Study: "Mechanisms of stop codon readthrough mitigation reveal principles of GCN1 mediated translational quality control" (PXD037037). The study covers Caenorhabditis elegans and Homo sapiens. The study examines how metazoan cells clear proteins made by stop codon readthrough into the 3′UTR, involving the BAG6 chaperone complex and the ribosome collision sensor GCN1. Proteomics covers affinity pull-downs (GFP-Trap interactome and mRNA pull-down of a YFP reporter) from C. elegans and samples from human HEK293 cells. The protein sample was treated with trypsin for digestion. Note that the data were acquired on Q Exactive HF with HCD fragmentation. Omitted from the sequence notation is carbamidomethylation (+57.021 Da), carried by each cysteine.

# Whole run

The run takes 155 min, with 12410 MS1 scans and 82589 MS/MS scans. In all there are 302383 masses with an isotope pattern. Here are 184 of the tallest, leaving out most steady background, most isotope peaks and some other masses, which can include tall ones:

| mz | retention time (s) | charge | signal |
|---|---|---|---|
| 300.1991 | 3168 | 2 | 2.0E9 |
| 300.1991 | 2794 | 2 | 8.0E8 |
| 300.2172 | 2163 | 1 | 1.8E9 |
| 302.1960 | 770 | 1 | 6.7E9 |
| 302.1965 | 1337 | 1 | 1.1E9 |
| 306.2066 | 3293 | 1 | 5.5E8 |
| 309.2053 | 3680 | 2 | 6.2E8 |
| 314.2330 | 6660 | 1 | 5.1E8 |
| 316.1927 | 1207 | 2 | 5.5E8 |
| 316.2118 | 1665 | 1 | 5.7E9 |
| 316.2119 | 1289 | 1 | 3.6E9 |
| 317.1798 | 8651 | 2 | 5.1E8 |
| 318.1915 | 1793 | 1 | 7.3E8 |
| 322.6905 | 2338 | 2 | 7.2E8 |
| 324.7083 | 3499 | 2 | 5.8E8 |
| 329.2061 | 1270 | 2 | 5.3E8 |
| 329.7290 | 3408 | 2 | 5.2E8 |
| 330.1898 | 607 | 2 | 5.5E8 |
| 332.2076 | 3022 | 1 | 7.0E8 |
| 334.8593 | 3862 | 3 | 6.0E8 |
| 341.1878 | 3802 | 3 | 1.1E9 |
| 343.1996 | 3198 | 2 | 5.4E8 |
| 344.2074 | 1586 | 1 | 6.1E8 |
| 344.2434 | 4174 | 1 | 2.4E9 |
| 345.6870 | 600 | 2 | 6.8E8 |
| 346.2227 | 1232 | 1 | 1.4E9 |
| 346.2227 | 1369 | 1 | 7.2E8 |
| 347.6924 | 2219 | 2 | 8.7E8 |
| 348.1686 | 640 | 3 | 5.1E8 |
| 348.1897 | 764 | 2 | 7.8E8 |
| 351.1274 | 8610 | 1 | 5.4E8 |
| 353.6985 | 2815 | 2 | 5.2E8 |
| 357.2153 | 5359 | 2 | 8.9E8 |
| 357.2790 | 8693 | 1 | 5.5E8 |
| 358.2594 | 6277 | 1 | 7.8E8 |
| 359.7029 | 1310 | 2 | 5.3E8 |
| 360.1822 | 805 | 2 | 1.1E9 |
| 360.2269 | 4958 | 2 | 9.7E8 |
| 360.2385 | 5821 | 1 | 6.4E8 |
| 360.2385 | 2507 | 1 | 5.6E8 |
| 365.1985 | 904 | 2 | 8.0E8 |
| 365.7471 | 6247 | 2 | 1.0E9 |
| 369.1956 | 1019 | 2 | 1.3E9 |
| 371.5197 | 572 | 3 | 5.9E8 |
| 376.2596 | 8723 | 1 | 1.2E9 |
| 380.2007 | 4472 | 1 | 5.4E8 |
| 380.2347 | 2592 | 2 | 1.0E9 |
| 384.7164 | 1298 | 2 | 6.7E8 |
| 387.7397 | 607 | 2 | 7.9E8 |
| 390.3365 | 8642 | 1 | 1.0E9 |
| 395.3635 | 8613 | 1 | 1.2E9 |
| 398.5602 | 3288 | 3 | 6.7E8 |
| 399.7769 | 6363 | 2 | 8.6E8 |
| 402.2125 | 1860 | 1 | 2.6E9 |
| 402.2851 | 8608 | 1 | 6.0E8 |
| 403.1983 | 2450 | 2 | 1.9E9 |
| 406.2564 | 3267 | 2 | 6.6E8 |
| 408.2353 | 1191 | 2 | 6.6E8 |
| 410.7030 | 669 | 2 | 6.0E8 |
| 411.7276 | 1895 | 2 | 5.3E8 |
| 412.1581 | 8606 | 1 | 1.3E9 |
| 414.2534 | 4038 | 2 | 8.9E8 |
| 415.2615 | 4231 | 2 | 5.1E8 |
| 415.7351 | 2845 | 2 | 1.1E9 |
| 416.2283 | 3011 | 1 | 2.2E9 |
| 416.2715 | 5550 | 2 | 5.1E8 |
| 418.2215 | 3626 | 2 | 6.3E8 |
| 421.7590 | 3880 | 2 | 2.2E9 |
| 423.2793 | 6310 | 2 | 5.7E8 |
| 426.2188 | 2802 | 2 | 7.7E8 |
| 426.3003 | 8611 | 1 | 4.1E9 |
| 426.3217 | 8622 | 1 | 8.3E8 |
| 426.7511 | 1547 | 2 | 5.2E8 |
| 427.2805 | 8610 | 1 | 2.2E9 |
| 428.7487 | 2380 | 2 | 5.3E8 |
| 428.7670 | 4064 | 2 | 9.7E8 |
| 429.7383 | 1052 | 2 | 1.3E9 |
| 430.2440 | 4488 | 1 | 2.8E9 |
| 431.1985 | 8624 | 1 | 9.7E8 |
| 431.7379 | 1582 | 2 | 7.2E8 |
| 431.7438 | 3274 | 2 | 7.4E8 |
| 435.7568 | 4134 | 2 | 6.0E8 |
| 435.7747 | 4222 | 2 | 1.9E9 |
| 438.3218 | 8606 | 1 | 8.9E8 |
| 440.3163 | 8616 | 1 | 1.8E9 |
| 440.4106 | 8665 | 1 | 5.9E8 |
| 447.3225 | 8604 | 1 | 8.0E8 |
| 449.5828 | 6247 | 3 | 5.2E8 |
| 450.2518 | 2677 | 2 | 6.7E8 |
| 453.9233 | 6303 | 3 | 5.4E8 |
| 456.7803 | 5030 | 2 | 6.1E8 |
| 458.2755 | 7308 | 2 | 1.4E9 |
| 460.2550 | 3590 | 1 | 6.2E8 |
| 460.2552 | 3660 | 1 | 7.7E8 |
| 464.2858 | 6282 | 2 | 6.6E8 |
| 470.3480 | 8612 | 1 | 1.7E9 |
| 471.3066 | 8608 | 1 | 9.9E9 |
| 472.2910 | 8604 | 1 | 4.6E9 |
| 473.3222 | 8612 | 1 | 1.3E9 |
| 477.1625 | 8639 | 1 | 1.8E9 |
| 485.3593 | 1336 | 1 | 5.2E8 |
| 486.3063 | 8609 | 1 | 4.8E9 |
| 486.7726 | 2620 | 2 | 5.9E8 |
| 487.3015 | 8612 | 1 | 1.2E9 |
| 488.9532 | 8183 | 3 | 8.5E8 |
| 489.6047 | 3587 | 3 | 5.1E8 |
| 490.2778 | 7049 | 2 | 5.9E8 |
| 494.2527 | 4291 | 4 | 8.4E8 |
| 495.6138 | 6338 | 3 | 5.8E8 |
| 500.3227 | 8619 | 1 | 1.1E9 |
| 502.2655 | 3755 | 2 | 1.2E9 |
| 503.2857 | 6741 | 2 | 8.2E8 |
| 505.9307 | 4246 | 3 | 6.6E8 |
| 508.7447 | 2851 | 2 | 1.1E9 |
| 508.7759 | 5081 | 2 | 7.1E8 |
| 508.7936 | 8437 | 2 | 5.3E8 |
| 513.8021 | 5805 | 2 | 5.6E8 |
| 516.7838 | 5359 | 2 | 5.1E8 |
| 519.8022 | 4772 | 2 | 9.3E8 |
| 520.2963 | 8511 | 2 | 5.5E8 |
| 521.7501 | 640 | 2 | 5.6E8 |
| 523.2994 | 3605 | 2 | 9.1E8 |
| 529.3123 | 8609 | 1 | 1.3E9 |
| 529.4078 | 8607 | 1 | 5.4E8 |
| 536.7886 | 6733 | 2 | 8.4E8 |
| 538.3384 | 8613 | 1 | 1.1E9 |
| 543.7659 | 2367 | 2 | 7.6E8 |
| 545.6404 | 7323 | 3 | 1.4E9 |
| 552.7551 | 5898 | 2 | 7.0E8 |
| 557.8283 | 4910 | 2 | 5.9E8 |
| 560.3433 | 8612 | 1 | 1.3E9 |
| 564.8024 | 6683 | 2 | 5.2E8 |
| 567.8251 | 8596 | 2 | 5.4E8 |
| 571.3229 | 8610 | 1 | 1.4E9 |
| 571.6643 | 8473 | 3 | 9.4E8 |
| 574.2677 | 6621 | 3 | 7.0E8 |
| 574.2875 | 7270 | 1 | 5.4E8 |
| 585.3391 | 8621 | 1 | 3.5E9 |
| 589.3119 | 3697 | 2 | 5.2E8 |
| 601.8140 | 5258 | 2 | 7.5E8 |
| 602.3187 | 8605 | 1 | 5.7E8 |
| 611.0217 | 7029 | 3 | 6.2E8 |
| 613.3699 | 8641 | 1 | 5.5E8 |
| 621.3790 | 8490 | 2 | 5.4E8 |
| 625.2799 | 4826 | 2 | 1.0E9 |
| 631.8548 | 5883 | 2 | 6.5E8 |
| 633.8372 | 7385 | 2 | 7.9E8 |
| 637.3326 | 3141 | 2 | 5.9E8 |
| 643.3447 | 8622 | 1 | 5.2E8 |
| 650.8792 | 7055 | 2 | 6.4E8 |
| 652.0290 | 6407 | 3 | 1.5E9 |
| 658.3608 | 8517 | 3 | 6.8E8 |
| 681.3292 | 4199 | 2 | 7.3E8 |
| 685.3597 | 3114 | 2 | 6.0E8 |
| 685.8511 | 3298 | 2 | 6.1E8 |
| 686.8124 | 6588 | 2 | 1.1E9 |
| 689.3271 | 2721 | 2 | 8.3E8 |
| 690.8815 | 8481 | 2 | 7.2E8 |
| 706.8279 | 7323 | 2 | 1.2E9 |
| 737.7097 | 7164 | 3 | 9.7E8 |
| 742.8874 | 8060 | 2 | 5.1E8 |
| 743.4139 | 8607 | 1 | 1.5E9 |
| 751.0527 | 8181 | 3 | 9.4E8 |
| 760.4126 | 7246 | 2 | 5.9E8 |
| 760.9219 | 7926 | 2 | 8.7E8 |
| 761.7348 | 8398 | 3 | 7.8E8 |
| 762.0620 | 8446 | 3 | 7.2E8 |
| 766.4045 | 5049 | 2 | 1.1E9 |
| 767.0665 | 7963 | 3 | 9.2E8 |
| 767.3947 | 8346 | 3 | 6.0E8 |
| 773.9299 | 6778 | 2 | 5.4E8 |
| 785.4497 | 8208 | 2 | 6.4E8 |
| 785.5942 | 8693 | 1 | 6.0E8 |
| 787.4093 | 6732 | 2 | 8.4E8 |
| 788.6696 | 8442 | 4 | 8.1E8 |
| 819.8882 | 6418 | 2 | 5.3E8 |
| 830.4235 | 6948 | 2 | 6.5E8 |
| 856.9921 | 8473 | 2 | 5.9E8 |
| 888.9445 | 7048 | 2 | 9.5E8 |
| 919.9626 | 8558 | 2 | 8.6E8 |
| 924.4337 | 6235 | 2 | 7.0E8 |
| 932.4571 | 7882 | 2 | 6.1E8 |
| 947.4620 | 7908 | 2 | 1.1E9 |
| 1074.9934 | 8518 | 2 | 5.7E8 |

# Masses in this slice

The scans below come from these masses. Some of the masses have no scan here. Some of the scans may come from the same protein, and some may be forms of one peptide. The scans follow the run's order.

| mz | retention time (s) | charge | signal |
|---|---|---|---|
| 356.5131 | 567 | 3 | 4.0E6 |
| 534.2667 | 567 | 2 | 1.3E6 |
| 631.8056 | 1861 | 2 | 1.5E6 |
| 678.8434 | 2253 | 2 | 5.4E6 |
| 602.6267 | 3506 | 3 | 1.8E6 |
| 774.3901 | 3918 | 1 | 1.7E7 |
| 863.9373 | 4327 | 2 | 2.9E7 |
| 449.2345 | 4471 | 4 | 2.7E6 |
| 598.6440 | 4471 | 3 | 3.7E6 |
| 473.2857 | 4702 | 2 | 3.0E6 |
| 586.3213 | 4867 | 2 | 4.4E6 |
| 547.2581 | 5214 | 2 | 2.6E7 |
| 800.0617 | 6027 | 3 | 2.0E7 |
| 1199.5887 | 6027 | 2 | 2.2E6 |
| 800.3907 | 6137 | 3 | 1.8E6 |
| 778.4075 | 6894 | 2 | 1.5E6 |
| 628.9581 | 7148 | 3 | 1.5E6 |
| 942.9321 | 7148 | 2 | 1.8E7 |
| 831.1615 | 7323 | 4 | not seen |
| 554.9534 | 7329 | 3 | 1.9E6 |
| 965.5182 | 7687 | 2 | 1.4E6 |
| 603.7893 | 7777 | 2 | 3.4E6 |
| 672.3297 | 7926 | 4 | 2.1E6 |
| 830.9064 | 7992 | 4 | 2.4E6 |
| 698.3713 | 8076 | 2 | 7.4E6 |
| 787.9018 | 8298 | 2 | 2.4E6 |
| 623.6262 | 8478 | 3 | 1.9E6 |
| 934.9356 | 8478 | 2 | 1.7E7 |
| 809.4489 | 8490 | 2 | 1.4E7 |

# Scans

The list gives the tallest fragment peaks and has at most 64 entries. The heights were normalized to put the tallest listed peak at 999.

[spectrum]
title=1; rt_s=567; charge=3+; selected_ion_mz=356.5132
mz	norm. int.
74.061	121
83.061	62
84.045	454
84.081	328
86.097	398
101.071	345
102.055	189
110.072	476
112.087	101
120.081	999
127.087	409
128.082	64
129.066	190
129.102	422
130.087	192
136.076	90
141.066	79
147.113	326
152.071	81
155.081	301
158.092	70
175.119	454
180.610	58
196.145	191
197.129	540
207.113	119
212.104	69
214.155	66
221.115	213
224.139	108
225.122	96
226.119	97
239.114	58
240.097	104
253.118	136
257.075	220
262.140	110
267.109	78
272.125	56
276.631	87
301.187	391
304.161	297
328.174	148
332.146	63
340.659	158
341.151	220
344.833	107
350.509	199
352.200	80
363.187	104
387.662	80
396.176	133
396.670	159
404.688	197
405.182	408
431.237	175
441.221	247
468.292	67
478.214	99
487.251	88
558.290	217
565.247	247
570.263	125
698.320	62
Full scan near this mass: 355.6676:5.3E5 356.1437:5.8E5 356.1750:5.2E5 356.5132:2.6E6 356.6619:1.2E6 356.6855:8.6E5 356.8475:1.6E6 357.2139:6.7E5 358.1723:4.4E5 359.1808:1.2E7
Leading candidate: QLQQEHER
Confidence: very high, 99%
Peak identities: 175.12 y1 | 304.16 y2 | 441.22 y3 | 221.12 y3^2 | 570.26 y4 | 698.32 y5 | 158.09 y1-17 | 276.63 y4-18^2 | 340.66 y5-18^2 | 341.15 y5-17^2 | 404.69 y6-18^2 | 405.18 y6-17^2 | 224.14 b2-18 | 225.12 b2-17 | 352.20 b3-18 | 101.07 a1 | 214.16 a2 | 350.51 prec-18^3 | 84.05 immonium E-18 | 86.10 immonium L/I | 102.06 immonium E | 110.07 immonium H | 112.09 immonium R-17

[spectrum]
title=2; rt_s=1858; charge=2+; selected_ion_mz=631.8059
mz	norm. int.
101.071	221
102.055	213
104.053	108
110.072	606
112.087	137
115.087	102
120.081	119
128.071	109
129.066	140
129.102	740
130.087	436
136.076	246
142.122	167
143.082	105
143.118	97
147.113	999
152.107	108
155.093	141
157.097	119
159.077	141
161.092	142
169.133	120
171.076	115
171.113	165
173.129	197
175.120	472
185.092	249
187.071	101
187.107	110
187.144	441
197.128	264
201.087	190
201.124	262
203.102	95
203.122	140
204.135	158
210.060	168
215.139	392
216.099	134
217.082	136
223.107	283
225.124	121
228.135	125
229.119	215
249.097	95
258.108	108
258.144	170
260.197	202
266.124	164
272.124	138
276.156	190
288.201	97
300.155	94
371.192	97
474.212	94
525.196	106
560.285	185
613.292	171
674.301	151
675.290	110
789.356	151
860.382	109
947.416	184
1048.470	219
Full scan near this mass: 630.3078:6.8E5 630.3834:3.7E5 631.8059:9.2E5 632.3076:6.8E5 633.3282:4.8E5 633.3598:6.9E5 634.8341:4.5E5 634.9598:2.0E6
Leading candidate: LTTSANDHFEK
Confidence: very high, 99%
Peak identities: 147.11 y1 | 276.16 y2 | 560.29 y4 | 789.36 y6 | 860.38 y7 | 947.42 y8 | 474.21 y8^2 | 1048.47 y9 | 215.14 b2 | 129.10 y1-18 | 130.09 y1-17 | 258.14 y2-18 | 197.13 b2-18 | 187.14 a2 | 102.06 immonium E | 110.07 immonium H | 120.08 immonium F

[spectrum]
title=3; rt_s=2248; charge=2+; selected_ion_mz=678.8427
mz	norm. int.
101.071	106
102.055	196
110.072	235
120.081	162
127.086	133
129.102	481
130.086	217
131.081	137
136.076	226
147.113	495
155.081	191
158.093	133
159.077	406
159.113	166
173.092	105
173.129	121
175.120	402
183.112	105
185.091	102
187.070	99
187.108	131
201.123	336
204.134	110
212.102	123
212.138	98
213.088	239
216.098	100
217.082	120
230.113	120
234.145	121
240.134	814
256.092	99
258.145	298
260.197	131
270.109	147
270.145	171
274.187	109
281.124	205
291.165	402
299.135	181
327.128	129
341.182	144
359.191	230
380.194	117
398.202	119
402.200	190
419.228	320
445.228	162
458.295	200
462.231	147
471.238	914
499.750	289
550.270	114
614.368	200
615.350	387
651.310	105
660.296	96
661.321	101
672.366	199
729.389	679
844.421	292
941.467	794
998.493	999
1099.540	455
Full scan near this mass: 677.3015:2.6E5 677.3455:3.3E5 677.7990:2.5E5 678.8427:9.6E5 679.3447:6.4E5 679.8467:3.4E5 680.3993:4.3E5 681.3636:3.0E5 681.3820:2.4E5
Leading candidate: ASVTGPDGGPVQGSK
Confidence: very high, 99%
Peak identities: 147.11 y1 | 234.15 y2 | 291.17 y3 | 419.23 y4 | 615.35 y6 | 672.37 y7 | 729.39 y8 | 844.42 y9 | 941.47 y10 | 471.24 y10^2 | 998.49 y11 | 499.75 y11^2 | 1099.54 y12 | 550.27 y12^2 | 159.08 b2 | 258.15 b3 | 359.19 b4 | 129.10 y1-18 | 130.09 y1-17 | 402.20 y4-17 | 462.23 y10-18^2 | 240.13 b3-18 | 341.18 b4-18 | 398.20 b5-18 | 131.08 a2 | 127.09 GP-28 internal | 155.08 GP internal | 159.11 SV-28 internal | 173.13 VT-28 internal | 183.11 VT-18 internal | 185.09 PD-28 internal | 187.11 SV internal | 201.12 VT internal | 212.10 GGP internal | 213.09 PD internal | 270.11 GPD internal | 327.13 GPDG internal | 101.07 immonium Q

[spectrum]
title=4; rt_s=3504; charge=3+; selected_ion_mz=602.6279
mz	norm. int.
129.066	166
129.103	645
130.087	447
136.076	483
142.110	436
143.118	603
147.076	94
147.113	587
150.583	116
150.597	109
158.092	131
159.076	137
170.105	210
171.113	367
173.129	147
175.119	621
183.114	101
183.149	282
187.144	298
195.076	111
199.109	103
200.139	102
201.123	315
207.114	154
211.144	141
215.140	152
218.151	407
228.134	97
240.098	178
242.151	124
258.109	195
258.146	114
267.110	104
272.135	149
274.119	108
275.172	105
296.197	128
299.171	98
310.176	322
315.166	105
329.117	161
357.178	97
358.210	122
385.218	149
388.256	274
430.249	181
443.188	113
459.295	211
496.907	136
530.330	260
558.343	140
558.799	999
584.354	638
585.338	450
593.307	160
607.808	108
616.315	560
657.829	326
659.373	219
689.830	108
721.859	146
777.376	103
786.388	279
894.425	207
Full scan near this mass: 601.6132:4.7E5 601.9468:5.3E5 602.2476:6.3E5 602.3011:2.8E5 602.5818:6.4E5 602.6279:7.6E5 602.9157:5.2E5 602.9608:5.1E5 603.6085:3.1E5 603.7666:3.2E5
Leading candidate: AVEQM[Oxidation]N[Deamidated]GAEFNGRPLR
Confidence: high, 85%
Peak identities: 175.12 y1 | 430.25 y7^2 | 558.80 y10^2 | 616.32 y11^2 | 689.83 y12^2 | 171.11 b2 | 158.09 y1-17 | 657.83 y12-64^2 | 143.12 a2 | 240.10 GAE-18 internal | 258.11 GAE internal | 357.18 VEQ internal

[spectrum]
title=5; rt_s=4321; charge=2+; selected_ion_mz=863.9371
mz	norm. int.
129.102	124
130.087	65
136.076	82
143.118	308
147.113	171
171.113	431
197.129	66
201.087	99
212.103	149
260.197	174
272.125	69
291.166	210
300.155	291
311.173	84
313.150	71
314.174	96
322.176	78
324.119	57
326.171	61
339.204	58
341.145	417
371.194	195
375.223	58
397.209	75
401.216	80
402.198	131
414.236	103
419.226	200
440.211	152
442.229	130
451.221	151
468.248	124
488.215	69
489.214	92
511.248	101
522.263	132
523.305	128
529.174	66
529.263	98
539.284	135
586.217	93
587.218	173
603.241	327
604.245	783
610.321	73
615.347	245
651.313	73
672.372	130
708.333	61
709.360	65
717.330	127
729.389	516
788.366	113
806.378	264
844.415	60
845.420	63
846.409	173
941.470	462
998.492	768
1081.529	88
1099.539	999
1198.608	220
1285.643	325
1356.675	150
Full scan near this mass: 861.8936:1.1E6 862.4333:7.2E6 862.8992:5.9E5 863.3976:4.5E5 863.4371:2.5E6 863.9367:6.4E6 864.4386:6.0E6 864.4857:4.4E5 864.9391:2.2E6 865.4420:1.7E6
Compared with scan 3, the neutral mass is about 370.19 Da heavier. Recurring here: scan 3's y1, y3, y4, y6, y7, y9, y10 and y12. Moved by the same mass: scan 3's b2 to 529.26 (b6 here).
Leading candidate: GLEAASVTGPDGGPVQGSK
Confidence: very high, 99%
Peak identities: 147.11 y1 | 291.17 y3 | 419.23 y4 | 615.35 y6 | 672.37 y7 | 844.42 y9 | 941.47 y10 | 1099.54 y12 | 1198.61 y13 | 1285.64 y14 | 1356.68 y15 | 171.11 b2 | 300.16 b3 | 371.19 b4 | 442.23 b5 | 529.26 b6 | 129.10 y1-18 | 130.09 y1-17 | 401.22 y4-18 | 402.20 y4-17 | 1081.53 y12-18 | 511.25 b6-18 | 610.32 b7-18 | 143.12 a2 | 414.24 a5 | 197.13 PV internal | 201.09 EA internal | 212.10 GGP internal | 272.13 EAA internal | 311.17 GGPV internal | 314.17 LEA internal | 845.42 y9 13C

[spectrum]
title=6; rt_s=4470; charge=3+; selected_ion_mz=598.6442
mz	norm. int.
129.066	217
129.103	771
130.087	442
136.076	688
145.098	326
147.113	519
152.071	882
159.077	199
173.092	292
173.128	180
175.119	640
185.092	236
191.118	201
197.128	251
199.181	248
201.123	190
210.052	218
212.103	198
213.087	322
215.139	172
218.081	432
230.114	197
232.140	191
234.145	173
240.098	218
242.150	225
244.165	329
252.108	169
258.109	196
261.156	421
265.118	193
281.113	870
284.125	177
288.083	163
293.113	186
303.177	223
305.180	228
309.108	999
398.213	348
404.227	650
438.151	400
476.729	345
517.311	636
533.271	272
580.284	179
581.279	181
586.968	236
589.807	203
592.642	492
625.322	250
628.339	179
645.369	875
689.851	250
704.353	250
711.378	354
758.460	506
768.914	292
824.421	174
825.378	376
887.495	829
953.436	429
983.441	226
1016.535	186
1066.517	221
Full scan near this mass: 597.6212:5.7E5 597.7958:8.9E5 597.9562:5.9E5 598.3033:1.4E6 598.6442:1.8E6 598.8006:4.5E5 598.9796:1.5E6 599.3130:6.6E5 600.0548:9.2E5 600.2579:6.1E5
Leading candidate: QEIDRAEQLLAEHNK
Confidence: high, 90%
Peak identities: 147.11 y1 | 261.16 y2 | 398.21 y3 | 711.38 y6 | 768.91 y13^2 | 258.11 b2 | 129.10 y1-18 | 130.09 y1-17 | 580.28 y5-18 | 404.23 y7-17^2 | 240.10 b2-18 | 825.38 b7-17 | 953.44 b8-17 | 476.73 b8-18^2 | 1066.52 b9-17 | 533.27 b9-18^2 | 589.81 b10-18^2 | 689.85 b12-18^2 | 230.11 a2 | 592.64 prec-18^3

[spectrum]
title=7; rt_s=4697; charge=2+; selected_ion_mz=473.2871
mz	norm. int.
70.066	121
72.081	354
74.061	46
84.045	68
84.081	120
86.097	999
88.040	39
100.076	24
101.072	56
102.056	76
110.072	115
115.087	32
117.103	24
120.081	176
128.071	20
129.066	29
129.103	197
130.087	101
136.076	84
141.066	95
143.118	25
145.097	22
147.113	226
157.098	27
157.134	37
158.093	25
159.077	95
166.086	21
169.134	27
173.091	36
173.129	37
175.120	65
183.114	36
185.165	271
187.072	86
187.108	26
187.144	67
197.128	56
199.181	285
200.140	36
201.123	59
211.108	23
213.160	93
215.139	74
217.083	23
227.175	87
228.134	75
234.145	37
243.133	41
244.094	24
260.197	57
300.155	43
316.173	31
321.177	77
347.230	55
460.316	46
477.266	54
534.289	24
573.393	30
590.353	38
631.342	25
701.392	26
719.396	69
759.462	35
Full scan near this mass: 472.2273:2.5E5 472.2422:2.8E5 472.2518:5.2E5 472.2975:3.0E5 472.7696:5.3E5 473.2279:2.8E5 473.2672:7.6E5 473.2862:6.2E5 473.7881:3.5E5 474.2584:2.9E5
Leading candidate: LIELGVSSK
Confidence: very high, 99%
Peak identities: 147.11 y1 | 234.15 y2 | 321.18 y3 | 477.27 y5 | 590.35 y6 | 719.40 y7 | 227.18 b2 | 129.10 y1-18 | 130.09 y1-17 | 199.18 a2 | 157.10 GV internal | 187.11 VS internal | 215.14 IE-28 internal | 243.13 IE internal | 300.16 ELG internal | 72.08 immonium V | 84.05 immonium E-18 | 84.08 immonium K-17 | 86.10 immonium L/I | 102.06 immonium E

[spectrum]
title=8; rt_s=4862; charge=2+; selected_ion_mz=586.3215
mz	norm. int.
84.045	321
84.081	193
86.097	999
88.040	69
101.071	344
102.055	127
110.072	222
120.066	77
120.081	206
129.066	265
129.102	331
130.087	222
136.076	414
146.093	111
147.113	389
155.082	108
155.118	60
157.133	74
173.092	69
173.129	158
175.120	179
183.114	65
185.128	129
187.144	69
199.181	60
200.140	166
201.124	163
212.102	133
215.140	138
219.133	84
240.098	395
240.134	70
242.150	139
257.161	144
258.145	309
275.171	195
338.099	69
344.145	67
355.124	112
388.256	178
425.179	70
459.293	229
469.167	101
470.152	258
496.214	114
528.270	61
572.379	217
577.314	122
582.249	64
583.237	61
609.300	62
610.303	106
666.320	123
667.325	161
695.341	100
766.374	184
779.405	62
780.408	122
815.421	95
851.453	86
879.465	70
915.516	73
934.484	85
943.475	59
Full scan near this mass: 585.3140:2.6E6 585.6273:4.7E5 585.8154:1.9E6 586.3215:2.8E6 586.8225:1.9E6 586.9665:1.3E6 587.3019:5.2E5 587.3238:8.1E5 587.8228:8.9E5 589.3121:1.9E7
Leading candidate: QQDDILALQK
Confidence: very high, 99%
Peak identities: 147.11 y1 | 275.17 y2 | 388.26 y3 | 459.29 y4 | 572.38 y5 | 915.52 y8 | 129.10 y1-18 | 130.09 y1-17 | 257.16 y2-18 | 258.15 y2-17 | 240.10 b2-17 | 355.12 b3-17 | 469.17 b4-18 | 470.15 b4-17 | 582.25 b5-18 | 583.24 b5-17 | 695.34 b6-18 | 766.37 b7-18 | 879.47 b8-18 | 101.07 a1 | 577.31 prec-18^2 | 157.13 LA-28 internal | 185.13 LA internal | 242.15 LQ internal | 344.15 DDI internal | 84.05 immonium Q-17 | 84.08 immonium K-17 | 86.10 immonium L/I | 88.04 immonium D

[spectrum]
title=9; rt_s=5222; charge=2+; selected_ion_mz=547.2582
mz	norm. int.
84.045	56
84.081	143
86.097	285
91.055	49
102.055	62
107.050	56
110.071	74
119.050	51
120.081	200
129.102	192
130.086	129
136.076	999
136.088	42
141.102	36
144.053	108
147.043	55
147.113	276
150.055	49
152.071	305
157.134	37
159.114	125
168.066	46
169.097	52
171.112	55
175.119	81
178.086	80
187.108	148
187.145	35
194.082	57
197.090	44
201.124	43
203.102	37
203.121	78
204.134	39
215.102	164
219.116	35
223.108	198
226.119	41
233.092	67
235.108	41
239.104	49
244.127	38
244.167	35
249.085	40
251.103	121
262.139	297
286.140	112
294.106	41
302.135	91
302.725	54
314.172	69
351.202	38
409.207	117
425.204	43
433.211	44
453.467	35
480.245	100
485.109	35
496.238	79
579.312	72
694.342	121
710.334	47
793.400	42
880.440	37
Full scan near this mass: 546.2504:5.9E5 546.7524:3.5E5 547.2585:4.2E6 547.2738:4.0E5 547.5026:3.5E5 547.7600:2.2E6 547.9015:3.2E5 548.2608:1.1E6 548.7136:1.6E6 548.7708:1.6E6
Leading candidate: not identified

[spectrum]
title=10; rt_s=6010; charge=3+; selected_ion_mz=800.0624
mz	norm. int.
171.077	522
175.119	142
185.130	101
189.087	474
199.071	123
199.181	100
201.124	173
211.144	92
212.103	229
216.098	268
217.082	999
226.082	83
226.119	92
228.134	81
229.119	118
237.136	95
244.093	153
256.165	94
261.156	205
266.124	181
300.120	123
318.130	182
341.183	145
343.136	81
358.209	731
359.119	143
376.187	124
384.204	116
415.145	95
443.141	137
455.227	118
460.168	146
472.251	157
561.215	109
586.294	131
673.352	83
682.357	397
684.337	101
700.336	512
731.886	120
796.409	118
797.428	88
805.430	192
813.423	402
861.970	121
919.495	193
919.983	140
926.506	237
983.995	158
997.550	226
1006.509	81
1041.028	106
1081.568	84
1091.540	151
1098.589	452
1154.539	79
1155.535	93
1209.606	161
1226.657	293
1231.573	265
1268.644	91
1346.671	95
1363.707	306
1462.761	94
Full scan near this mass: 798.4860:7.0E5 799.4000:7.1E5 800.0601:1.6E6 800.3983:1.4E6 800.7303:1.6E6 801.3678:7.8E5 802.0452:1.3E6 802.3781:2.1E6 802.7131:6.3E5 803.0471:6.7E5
Leading candidate: TDTNEDIFVHQTAIINNNPNK
Confidence: very high, 99%
Peak identities: 261.16 y2 | 358.21 y3 | 472.25 y4 | 586.29 y5 | 700.34 y6 | 813.42 y7 | 926.51 y8 | 997.55 y9 | 1098.59 y10 | 1226.66 y11 | 1363.71 y12 | 682.36 y12^2 | 1462.76 y13 | 731.89 y13^2 | 805.43 y14^2 | 861.97 y15^2 | 984.00 y17^2 | 1041.03 y18^2 | 1091.54 y19^2 | 217.08 b2 | 318.13 b3 | 561.22 b5 | 341.18 y3-17 | 455.23 y4-17 | 1081.57 y10-17 | 1346.67 y12-17 | 673.35 y12-18^2 | 199.07 b2-18 | 300.12 b3-18 | 415.15 b4-17 | 189.09 a2 | 185.13 AI internal | 201.12 DI-28 internal | 212.10 NP internal | 216.10 TN internal | 226.08 NE-18 internal | 228.13 IN internal | 229.12 DI internal | 237.14 VH internal | 244.09 NE internal | 266.12 HQ internal | 343.14 NNN internal | 359.12 NED internal | 376.19 DIF internal | 384.20 FVH internal | 460.17 DTNE internal

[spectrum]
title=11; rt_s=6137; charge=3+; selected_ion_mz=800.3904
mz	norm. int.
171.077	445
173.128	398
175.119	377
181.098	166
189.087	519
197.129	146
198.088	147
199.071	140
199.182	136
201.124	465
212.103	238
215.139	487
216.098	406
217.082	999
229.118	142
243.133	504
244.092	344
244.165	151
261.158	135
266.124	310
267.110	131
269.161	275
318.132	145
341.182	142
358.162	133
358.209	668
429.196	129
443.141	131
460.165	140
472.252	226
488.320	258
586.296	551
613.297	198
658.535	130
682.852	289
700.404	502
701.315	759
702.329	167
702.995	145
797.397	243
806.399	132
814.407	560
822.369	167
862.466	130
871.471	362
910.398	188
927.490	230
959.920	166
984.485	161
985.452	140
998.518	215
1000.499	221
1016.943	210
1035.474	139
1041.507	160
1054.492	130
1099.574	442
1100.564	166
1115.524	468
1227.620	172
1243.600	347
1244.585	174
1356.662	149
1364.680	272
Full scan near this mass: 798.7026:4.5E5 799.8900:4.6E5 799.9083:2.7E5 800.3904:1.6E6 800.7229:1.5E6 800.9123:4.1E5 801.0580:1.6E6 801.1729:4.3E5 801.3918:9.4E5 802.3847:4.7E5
Relative to scan 10, this peptide measures about 0.98 Da heavier. The peaks in common include that scan's b2, b3, y2, y3, y4 and y5. Moved by the same mass: scan 10's y6 to 701.32, y7 to 814.41, y8 to 927.49, y9 to 998.52, y10 to 1099.57.
Leading candidate: TDTNEDIFVHQTAIIN[Deamidated]NNPNK
Confidence: high, 95%
Peak identities: 261.16 y2 | 358.21 y3 | 472.25 y4 | 586.30 y5 | 701.32 y6 | 814.41 y7 | 927.49 y8 | 998.52 y9 | 1099.57 y10 | 1227.62 y11 | 1364.68 y12 | 682.85 y12^2 | 862.47 y15^2 | 984.49 y17^2 | 1041.51 y18^2 | 217.08 b2 | 318.13 b3 | 1035.47 b9 | 341.18 y3-17 | 797.40 y14-17^2 | 199.07 b2-18 | 189.09 a2 | 198.09 TN-18 internal | 201.12 DI-28 internal | 212.10 NP internal | 216.10 TN internal | 229.12 DI internal | 244.09 NE internal | 266.12 HQ internal | 358.16 EDI internal | 460.17 DTNE internal

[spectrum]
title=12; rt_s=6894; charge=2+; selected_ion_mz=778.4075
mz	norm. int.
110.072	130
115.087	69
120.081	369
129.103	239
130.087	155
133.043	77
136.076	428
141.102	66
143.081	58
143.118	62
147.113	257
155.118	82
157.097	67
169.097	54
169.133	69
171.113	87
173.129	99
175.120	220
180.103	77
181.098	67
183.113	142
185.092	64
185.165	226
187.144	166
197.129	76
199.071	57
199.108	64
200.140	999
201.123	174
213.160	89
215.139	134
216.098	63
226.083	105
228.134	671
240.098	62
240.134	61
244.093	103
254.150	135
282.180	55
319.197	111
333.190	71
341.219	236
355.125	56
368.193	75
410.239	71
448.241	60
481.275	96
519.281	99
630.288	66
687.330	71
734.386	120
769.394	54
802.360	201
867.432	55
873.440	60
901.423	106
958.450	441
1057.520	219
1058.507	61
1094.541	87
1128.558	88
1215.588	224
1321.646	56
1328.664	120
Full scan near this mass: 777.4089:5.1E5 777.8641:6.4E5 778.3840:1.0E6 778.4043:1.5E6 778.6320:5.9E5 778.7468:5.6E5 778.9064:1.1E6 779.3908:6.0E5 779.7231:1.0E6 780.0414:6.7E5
Leading candidate: NILSAVGVDAD[Dehydrated]AETAK
Confidence: moderate, 80%
Not ruled out: NILSAVGVD[Dehydrated]ADAETAK (very low, 5%)
Too few site-determining ions to place the modification firmly.
Peak identities for the leading candidate: 147.11 y1 | 319.20 y3 | 448.24 y4 | 519.28 y5 | 687.33 y7 | 802.36 y8 | 901.42 y9 | 958.45 y10 | 1057.52 y11 | 1128.56 y12 | 1215.59 y13 | 1328.66 y14 | 228.13 b2 | 341.22 b3 | 129.10 y1-18 | 130.09 y1-17 | 201.12 y2-17 | 410.24 b4-18 | 481.28 b5-18 | 200.14 a2 | 769.39 prec-18^2 | 143.12 AV-28 internal | 157.10 VG internal | 171.11 AV internal | 240.10 AD[Dehydrated]A internal | 355.13 DAD[Dehydrated]A internal

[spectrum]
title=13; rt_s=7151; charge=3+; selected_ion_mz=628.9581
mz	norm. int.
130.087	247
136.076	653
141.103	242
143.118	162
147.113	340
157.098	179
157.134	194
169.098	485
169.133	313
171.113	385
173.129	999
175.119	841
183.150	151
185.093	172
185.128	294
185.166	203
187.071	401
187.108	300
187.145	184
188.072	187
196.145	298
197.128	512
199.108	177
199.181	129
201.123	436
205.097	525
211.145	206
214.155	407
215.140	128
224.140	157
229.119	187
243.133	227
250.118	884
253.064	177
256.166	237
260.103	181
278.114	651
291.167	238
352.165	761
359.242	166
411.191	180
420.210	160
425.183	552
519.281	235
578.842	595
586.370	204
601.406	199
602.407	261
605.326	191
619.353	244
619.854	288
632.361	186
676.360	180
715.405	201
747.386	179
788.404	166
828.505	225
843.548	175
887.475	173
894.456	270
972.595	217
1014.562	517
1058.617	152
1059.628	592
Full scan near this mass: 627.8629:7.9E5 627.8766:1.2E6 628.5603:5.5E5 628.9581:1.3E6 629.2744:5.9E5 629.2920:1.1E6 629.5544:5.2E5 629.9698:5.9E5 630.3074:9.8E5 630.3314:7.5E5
Leading candidate: SLGDNEEVM[Oxidation]FDIVEGSK
Confidence: very high, 99%
Peak identities: 147.11 y1 | 291.17 y3 | 420.21 y4 | 519.28 y5 | 632.36 y6 | 747.39 y7 | 894.46 y8 | 201.12 b2 | 130.09 y1-17 | 173.13 a2

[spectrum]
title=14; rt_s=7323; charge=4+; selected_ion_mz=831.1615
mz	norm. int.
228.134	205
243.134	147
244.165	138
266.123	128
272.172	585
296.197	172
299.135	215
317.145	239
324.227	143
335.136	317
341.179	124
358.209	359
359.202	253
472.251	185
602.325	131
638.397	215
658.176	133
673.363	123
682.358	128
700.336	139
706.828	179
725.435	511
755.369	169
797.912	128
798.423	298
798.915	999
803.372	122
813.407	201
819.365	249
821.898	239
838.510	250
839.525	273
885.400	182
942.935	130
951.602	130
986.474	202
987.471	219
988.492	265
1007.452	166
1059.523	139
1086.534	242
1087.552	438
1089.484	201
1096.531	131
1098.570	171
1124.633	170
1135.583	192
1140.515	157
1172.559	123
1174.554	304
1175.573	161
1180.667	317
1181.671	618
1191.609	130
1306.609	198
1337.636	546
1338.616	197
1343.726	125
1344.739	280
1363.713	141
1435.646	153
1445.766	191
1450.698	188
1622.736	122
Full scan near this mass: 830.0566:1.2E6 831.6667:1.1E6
Leading candidate: NGYGFINRTDTNEDIFVHQTAIINNNPNK via the M+2 peak
Confidence: high, 85%
Peak identities: 358.21 y3 | 472.25 y4 | 700.34 y6 | 813.41 y7 | 1098.57 y10 | 1363.71 y12 | 682.36 y12^2 | 335.14 b3 | 341.18 y3-17 | 673.36 y12-18^2 | 1445.77 y13-17

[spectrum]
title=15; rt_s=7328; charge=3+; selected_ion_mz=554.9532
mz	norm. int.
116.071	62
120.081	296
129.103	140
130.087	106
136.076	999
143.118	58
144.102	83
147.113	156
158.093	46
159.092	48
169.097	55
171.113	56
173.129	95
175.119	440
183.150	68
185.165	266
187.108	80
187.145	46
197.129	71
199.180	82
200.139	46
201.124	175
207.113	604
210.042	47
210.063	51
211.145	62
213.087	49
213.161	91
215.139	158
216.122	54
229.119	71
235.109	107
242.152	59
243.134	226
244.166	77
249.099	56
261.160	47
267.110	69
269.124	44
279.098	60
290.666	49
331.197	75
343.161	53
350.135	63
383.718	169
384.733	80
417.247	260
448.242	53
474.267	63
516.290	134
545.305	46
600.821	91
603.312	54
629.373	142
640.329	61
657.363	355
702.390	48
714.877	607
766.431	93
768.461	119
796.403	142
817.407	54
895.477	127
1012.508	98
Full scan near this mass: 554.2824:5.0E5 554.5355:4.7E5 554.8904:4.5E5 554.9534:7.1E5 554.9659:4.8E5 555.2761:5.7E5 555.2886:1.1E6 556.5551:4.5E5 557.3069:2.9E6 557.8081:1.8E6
Leading candidate: AYDLNLRDVADLER
Confidence: very high, 99%
Peak identities: 175.12 y1 | 417.25 y3 | 603.31 y5 | 817.41 y7 | 600.82 y10^2 | 657.36 y11^2 | 714.88 y12^2 | 796.40 y13^2 | 235.11 b2 | 350.14 b3 | 158.09 y1-17 | 207.11 a2 | 143.12 VA-28 internal | 171.11 VA internal | 201.12 DL-28 internal | 215.14 LE-28 internal | 229.12 DL internal | 243.13 LE internal | 279.10 YD internal | 343.16 DLN internal | 136.08 immonium Y

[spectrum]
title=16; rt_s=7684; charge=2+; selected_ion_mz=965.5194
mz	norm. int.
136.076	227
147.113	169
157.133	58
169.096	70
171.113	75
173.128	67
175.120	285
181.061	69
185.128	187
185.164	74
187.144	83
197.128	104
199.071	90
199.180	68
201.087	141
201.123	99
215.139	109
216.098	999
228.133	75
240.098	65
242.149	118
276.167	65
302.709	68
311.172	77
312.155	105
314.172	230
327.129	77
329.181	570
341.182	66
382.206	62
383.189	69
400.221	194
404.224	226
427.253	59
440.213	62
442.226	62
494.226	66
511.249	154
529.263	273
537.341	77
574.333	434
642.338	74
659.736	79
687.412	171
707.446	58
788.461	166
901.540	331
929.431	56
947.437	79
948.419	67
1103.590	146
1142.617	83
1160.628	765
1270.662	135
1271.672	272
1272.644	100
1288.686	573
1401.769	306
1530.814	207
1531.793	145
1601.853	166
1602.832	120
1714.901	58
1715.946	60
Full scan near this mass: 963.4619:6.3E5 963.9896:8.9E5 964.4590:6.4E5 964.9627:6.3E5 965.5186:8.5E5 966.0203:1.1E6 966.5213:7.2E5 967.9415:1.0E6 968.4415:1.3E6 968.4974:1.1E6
Leading candidate: SQLAEIQGSDLTIGIQTR
Confidence: very high, 99%
Peak identities: 175.12 y1 | 276.17 y2 | 404.22 y3 | 574.33 y5 | 687.41 y6 | 788.46 y7 | 901.54 y8 | 1103.59 y10 | 1160.63 y11 | 1288.69 y12 | 1401.77 y13 | 1530.81 y14 | 1601.85 y15 | 216.10 b2 | 329.18 b3 | 400.22 b4 | 529.26 b5 | 642.34 b6 | 1142.62 y11-18 | 1270.66 y12-18 | 1271.67 y12-17 | 199.07 b2-17 | 311.17 b3-18 | 312.16 b3-17 | 382.21 b4-18 | 383.19 b4-17 | 511.25 b5-18 | 157.13 LA-28 internal | 171.11 IG internal | 185.13 LA internal | 187.14 LT-28 internal | 197.13 LT-18 internal | 201.09 AE internal | 215.14 LT internal | 242.15 QL internal | 314.17 LAE internal | 427.25 LAEI internal

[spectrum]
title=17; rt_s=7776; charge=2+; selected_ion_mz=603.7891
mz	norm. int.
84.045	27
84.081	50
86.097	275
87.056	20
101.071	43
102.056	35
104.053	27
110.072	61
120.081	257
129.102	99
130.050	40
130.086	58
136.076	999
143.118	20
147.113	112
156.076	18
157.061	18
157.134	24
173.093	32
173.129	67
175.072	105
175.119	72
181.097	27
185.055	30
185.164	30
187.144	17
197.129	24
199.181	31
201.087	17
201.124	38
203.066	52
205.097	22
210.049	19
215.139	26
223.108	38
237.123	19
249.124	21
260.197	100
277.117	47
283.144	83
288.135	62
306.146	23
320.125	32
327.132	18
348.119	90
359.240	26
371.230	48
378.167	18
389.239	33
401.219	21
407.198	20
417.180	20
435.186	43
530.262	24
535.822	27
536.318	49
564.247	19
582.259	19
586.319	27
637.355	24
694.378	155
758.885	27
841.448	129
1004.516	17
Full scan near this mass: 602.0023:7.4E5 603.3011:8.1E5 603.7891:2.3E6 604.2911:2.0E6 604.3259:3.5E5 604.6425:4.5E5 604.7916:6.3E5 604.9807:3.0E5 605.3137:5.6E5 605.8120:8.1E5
Leading candidate: DSYFGTFELK
Confidence: very high, 99%
Peak identities: 147.11 y1 | 260.20 y2 | 389.24 y3 | 637.36 y5 | 694.38 y6 | 841.45 y7 | 1004.52 y8 | 203.07 b2 | 129.10 y1-18 | 130.09 y1-17 | 371.23 y3-18 | 185.06 b2-18 | 348.12 b3-18 | 175.07 a2 | 205.10 FG internal | 249.12 TF internal | 277.12 FE internal | 288.14 FGT-18 internal | 306.15 FGT internal | 378.17 TFE internal | 435.19 GTFE internal | 84.05 immonium E-18 | 84.08 immonium K-17 | 86.10 immonium L/I | 102.06 immonium E | 120.08 immonium F | 136.08 immonium Y

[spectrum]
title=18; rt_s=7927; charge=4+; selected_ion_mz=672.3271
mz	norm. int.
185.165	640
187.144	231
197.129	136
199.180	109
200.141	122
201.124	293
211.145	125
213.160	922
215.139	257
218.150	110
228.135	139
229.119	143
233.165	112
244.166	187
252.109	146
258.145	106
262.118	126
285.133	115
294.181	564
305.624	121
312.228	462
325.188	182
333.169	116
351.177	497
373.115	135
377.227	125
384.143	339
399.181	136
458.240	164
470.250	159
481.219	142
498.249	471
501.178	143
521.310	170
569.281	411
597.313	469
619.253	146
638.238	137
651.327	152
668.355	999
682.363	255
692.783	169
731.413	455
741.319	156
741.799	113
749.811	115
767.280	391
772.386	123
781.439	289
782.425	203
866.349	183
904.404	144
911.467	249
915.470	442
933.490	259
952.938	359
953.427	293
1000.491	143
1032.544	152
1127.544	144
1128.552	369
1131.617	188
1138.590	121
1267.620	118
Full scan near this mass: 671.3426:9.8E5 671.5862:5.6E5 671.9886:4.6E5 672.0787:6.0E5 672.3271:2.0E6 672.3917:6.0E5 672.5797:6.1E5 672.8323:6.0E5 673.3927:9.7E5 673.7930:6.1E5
Leading candidate: VNHFVALPCDQHEVQENFNIFK via the M+1 peak
Confidence: moderate, 75%
Not ruled out: VNHFVALPCDQ[Deamidated]HEVQENFNIFK (very low, 25%)
The extra dalton could be deamidation or an isotope peak.
Peak identities for the leading candidate: 294.18 y2 | 521.31 y4 | 782.43 y6 | 911.47 y7 | 1138.59 y9 | 1267.62 y10 | 904.40 y14^2 | 952.94 y15^2 | 351.18 b3 | 498.25 b4 | 597.31 b5 | 668.36 b6 | 781.44 b7 | 333.17 b3-18 | 481.22 b4-17 | 651.33 b6-17 | 470.25 a4 | 399.18 NHF internal | 501.18 PCDQ internal | 638.24 PCDQH internal | 767.28 PCDQHE internal

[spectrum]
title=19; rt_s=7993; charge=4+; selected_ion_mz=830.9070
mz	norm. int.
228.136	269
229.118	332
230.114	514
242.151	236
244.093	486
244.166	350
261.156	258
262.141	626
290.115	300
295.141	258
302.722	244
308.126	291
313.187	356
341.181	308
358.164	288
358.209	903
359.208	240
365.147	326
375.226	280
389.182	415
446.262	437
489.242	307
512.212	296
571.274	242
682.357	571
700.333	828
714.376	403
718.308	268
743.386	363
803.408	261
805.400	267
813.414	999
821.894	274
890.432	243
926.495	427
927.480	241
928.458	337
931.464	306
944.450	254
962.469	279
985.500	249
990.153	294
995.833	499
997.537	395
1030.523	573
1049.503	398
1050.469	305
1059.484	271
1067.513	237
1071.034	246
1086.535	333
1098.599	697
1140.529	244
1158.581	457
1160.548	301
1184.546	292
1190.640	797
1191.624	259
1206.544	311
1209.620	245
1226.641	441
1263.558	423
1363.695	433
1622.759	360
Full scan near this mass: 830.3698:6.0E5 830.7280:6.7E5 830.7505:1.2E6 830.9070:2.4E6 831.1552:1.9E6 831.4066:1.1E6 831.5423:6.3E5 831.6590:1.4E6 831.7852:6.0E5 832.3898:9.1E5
Leading candidate: N[Deamidated]GYGFINRTDTNEDIFVHQTAIINNNPNK
Confidence: low, 40%
Not ruled out: NGYGFINRTDTN[Deamidated]EDIFVHQTAIINNNPNK (very low, 15%); NGYGFIN[Deamidated]RTDTNEDIFVHQTAIINNNPNK (very low, 10%); NGYGFINR[Deamidated]TDTNEDIFVHQTAIINNNPNK (very low, 10%)
Too few site-determining ions to place the modification firmly.
Peak identities for the leading candidate: 261.16 y2 | 358.21 y3 | 700.33 y6 | 813.41 y7 | 926.50 y8 | 997.54 y9 | 1098.60 y10 | 1226.64 y11 | 1363.70 y12 | 682.36 y12^2 | 995.83 y26^3 | 341.18 y3-17 | 1209.62 y11-17 | 1140.53 y20-17^2 | 308.13 a3

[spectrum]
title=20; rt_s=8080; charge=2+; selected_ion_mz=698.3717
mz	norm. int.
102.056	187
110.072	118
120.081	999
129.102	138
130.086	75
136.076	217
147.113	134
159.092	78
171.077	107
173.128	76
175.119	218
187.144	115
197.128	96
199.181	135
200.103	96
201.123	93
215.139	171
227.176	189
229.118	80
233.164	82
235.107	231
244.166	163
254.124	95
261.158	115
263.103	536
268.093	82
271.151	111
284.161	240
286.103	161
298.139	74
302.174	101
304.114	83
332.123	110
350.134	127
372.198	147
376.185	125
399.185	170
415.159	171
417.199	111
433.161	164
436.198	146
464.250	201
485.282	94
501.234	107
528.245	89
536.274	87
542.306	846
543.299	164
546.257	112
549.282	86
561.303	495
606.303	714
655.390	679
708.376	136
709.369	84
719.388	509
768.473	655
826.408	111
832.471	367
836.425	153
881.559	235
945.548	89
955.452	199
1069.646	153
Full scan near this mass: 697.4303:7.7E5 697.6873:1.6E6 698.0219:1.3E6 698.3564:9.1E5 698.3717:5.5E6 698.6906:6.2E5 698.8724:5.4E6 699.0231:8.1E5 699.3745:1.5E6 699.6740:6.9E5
Leading candidate: FDSTLLLGINM[Oxidation]R
Confidence: very high, 99%
Peak identities: 175.12 y1 | 436.20 y3 | 549.28 y4 | 606.30 y5 | 719.39 y6 | 832.47 y7 | 945.55 y8 | 263.10 b2 | 350.13 b3 | 372.20 y3-64 | 485.28 y4-64 | 542.31 y5-64 | 655.39 y6-64 | 768.47 y7-64 | 881.56 y8-64 | 332.12 b3-18 | 546.26 b5-18 | 235.11 a2 | 286.10 DST-18 internal | 304.11 DST internal | 417.20 DSTL internal | 120.08 immonium F

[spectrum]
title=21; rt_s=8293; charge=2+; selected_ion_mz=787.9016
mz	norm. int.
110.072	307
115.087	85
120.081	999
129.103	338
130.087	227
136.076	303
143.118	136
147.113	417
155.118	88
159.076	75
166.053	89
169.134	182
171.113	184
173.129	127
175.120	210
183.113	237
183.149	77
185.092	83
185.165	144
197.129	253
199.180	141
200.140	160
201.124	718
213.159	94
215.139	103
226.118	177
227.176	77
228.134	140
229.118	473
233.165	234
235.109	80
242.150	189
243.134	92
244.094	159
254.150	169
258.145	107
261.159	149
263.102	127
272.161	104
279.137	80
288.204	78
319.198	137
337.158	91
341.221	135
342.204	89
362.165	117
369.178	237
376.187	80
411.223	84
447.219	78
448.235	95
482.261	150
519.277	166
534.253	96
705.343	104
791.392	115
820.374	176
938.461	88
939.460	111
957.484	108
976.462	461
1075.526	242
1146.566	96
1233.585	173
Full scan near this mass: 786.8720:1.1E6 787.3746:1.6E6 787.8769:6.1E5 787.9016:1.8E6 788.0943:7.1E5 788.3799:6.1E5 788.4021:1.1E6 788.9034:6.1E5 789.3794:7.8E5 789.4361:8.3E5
Leading candidate: N[Deamidated]ILSAVGVDADAETAK
Confidence: very high, 98%
Peak identities: 147.11 y1 | 319.20 y3 | 519.28 y5 | 705.34 y7 | 820.37 y8 | 976.46 y10 | 1075.53 y11 | 1146.57 y12 | 1233.59 y13 | 229.12 b2 | 342.20 b3 | 129.10 y1-18 | 130.09 y1-17 | 200.14 y2-18 | 411.22 b4-18 | 482.26 b5-18 | 201.12 a2 | 228.13 AVG internal | 254.15 LSA-18 internal | 258.15 SAV internal | 272.16 LSA internal

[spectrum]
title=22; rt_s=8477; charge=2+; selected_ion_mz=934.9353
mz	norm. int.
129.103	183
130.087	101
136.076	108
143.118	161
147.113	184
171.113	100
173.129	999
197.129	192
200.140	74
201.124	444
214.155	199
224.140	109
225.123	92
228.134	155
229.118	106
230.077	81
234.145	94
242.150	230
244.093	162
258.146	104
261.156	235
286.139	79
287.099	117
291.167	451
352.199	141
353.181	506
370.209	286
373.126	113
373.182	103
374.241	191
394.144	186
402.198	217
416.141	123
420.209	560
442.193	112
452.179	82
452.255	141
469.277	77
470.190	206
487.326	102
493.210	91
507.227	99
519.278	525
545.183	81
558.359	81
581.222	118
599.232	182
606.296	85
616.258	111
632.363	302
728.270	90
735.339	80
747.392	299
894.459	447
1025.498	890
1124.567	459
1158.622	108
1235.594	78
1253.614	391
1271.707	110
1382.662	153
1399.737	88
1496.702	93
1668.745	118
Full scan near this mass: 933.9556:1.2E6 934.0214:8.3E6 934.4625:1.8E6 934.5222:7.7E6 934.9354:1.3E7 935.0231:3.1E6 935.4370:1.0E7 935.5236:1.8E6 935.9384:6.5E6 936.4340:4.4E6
Against scan 13, the neutral mass is about 16.00 Da lighter. Recurring here: scan 13's b2, y1, y3, y4, y5, y6, y7 and y8.
Leading candidate: SLGDNEEVMFDIVEGSK
Confidence: very high, 99%
Peak identities: 147.11 y1 | 234.15 y2 | 291.17 y3 | 420.21 y4 | 519.28 y5 | 632.36 y6 | 747.39 y7 | 894.46 y8 | 1025.50 y9 | 1124.57 y10 | 1253.61 y11 | 1382.66 y12 | 1496.70 y13 | 1668.75 y15 | 201.12 b2 | 258.15 b3 | 616.26 b6 | 129.10 y1-18 | 130.09 y1-17 | 402.20 y4-18 | 1235.59 y11-18 | 470.19 b5-17 | 599.23 b6-17 | 728.27 b7-17 | 173.13 a2 | 143.12 LG-28 internal | 171.11 LG internal | 229.12 EV internal | 230.08 DN internal | 244.09 NE internal | 286.14 LGD internal | 287.10 GDN internal | 394.14 MFD internal | 416.14 GDNE internal | 493.21 VMFD internal | 507.23 EVMF internal
Likely interfering peptide: QLQVQIQEAEAAALLGGK, charge 2, m/z 934.02; its peaks: 242.15 b2 | 261.16 y3 | 370.21 b3 | 374.24 y4 | 469.28 b4 | 487.33 y5 | 558.36 y6

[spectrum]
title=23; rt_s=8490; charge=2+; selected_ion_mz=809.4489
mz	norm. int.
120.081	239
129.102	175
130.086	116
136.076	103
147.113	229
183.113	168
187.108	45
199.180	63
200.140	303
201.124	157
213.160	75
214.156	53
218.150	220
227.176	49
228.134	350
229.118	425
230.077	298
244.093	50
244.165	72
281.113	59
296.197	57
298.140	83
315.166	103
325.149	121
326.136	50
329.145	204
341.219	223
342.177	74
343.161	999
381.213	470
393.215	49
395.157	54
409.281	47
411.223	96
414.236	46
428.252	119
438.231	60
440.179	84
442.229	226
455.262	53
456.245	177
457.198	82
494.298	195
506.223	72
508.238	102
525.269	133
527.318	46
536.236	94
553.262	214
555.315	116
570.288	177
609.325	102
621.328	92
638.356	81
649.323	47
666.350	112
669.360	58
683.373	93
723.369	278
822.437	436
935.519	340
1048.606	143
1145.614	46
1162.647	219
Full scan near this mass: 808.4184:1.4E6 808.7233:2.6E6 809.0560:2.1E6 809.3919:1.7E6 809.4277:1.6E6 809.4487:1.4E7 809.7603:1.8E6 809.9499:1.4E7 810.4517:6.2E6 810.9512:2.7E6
Leading candidate: IDNLNLIVNDIYAK
Confidence: very high, 99%
Peak identities: 147.11 y1 | 218.15 y2 | 381.21 y3 | 494.30 y4 | 609.33 y5 | 723.37 y6 | 822.44 y7 | 935.52 y8 | 1048.61 y9 | 1162.65 y10 | 229.12 b2 | 343.16 b3 | 456.25 b4 | 570.29 b5 | 683.37 b6 | 129.10 y1-18 | 130.09 y1-17 | 200.14 y2-18 | 1145.61 y10-17 | 325.15 b3-18 | 326.14 b3-17 | 438.23 b4-18 | 553.26 b5-17 | 666.35 b6-17 | 201.12 a2 | 315.17 a3 | 428.25 a4 | 199.18 LI-28 internal | 213.16 IV internal | 227.18 LI internal | 228.13 NL internal | 230.08 DN internal | 329.15 VND internal | 341.22 LNL internal | 342.18 NLN internal | 442.23 IVND internal | 455.26 NLNL internal | 506.22 NDIY internal | 136.08 immonium Y

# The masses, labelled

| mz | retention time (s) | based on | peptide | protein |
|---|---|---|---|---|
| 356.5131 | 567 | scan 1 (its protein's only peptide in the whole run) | QLQQEHER | Uncharacterized protein (Q94313) (rests on one peptide) |
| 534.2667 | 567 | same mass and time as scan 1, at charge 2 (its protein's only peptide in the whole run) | QLQQEHER | Uncharacterized protein (Q94313) (rests on one peptide) |
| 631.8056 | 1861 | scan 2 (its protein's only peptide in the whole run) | LTTSANDHFEK | hum-8 (rests on one peptide) |
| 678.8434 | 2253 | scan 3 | ASVTGPDGGPVQGSK | cey-1 |
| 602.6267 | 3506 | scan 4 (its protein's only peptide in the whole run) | AVEQM[Oxidation]N[Deamidated]GAEFNGRPLR | rbm-3.1 (rests on one peptide) |
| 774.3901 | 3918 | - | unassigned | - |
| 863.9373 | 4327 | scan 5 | GLEAASVTGPDGGPVQGSK | cey-1 |
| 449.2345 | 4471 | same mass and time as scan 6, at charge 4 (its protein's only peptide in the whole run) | QEIDRAEQLLAEHNK | Secreted protein (O45783) (rests on one peptide) |
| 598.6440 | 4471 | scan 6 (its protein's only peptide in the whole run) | QEIDRAEQLLAEHNK | Secreted protein (O45783) (rests on one peptide) |
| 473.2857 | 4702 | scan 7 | LIELGVSSK | ascc-1 |
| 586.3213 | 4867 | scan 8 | QQDDILALQK | Filaggrin-like (H2L2A2) |
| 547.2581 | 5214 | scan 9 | unassigned | - |
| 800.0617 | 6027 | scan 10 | TDTNEDIFVHQTAIINNNPNK | cey-1 |
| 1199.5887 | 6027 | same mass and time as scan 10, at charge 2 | TDTNEDIFVHQTAIINNNPNK | cey-1 |
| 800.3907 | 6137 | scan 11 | TDTNEDIFVHQTAIIN[Deamidated]NNPNK | cey-1 |
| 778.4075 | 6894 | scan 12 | NILSAVGVDAD[Dehydrated]AETAK (site uncertain) | rplp-2.2 |
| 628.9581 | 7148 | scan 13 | SLGDNEEVM[Oxidation]FDIVEGSK | cey-1 |
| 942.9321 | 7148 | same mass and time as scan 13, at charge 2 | SLGDNEEVM[Oxidation]FDIVEGSK | cey-1 |
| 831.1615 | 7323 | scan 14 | NGYGFINRTDTNEDIFVHQTAIINNNPNK via the M+2 peak | cey-1 |
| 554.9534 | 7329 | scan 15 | AYDLNLRDVADLER | bag-1 |
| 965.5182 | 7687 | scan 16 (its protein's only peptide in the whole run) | SQLAEIQGSDLTIGIQTR | efl-1 (rests on one peptide) |
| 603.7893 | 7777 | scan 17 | DSYFGTFELK | ascc-1 |
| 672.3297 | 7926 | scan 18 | VNHFVALPCDQHEVQENFNIFK via the M+1 peak (uncertain) | ascc-1 |
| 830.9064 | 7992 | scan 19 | N[Deamidated]GYGFINRTDTNEDIFVHQTAIINNNPNK (only a guess) | cey-1, if the peptide is right |
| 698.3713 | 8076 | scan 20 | FDSTLLLGINM[Oxidation]R | C49C8.5 |
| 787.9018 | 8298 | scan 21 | N[Deamidated]ILSAVGVDADAETAK | rplp-2.2 |
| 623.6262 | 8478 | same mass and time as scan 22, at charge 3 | SLGDNEEVMFDIVEGSK | cey-1 |
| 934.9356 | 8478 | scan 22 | SLGDNEEVMFDIVEGSK | cey-1 |
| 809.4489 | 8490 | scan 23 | IDNLNLIVNDIYAK | C49C8.5 |

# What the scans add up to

- Scans 3, 5, 10, 11, 13, 14 and 22: 5 peptides of CSD domain-containing protein (cey-1, O62213). These scans cover residues 32-60 and 64-99 of its 208 residues. Scan 19 may belong here too.
- Scans 7, 17 and 18: 3 peptides of K Homology domain-containing protein (ascc-1, A9Z1L6). These scans cover residues 176-197, 300-308 and 356-365 of its 393 residues.
- Scans 20 and 23: 2 peptides of Fibrinogen C-terminal domain-containing protein (C49C8.5, Q18705). These scans cover residues 87-100 and 399-410 of its 451 residues.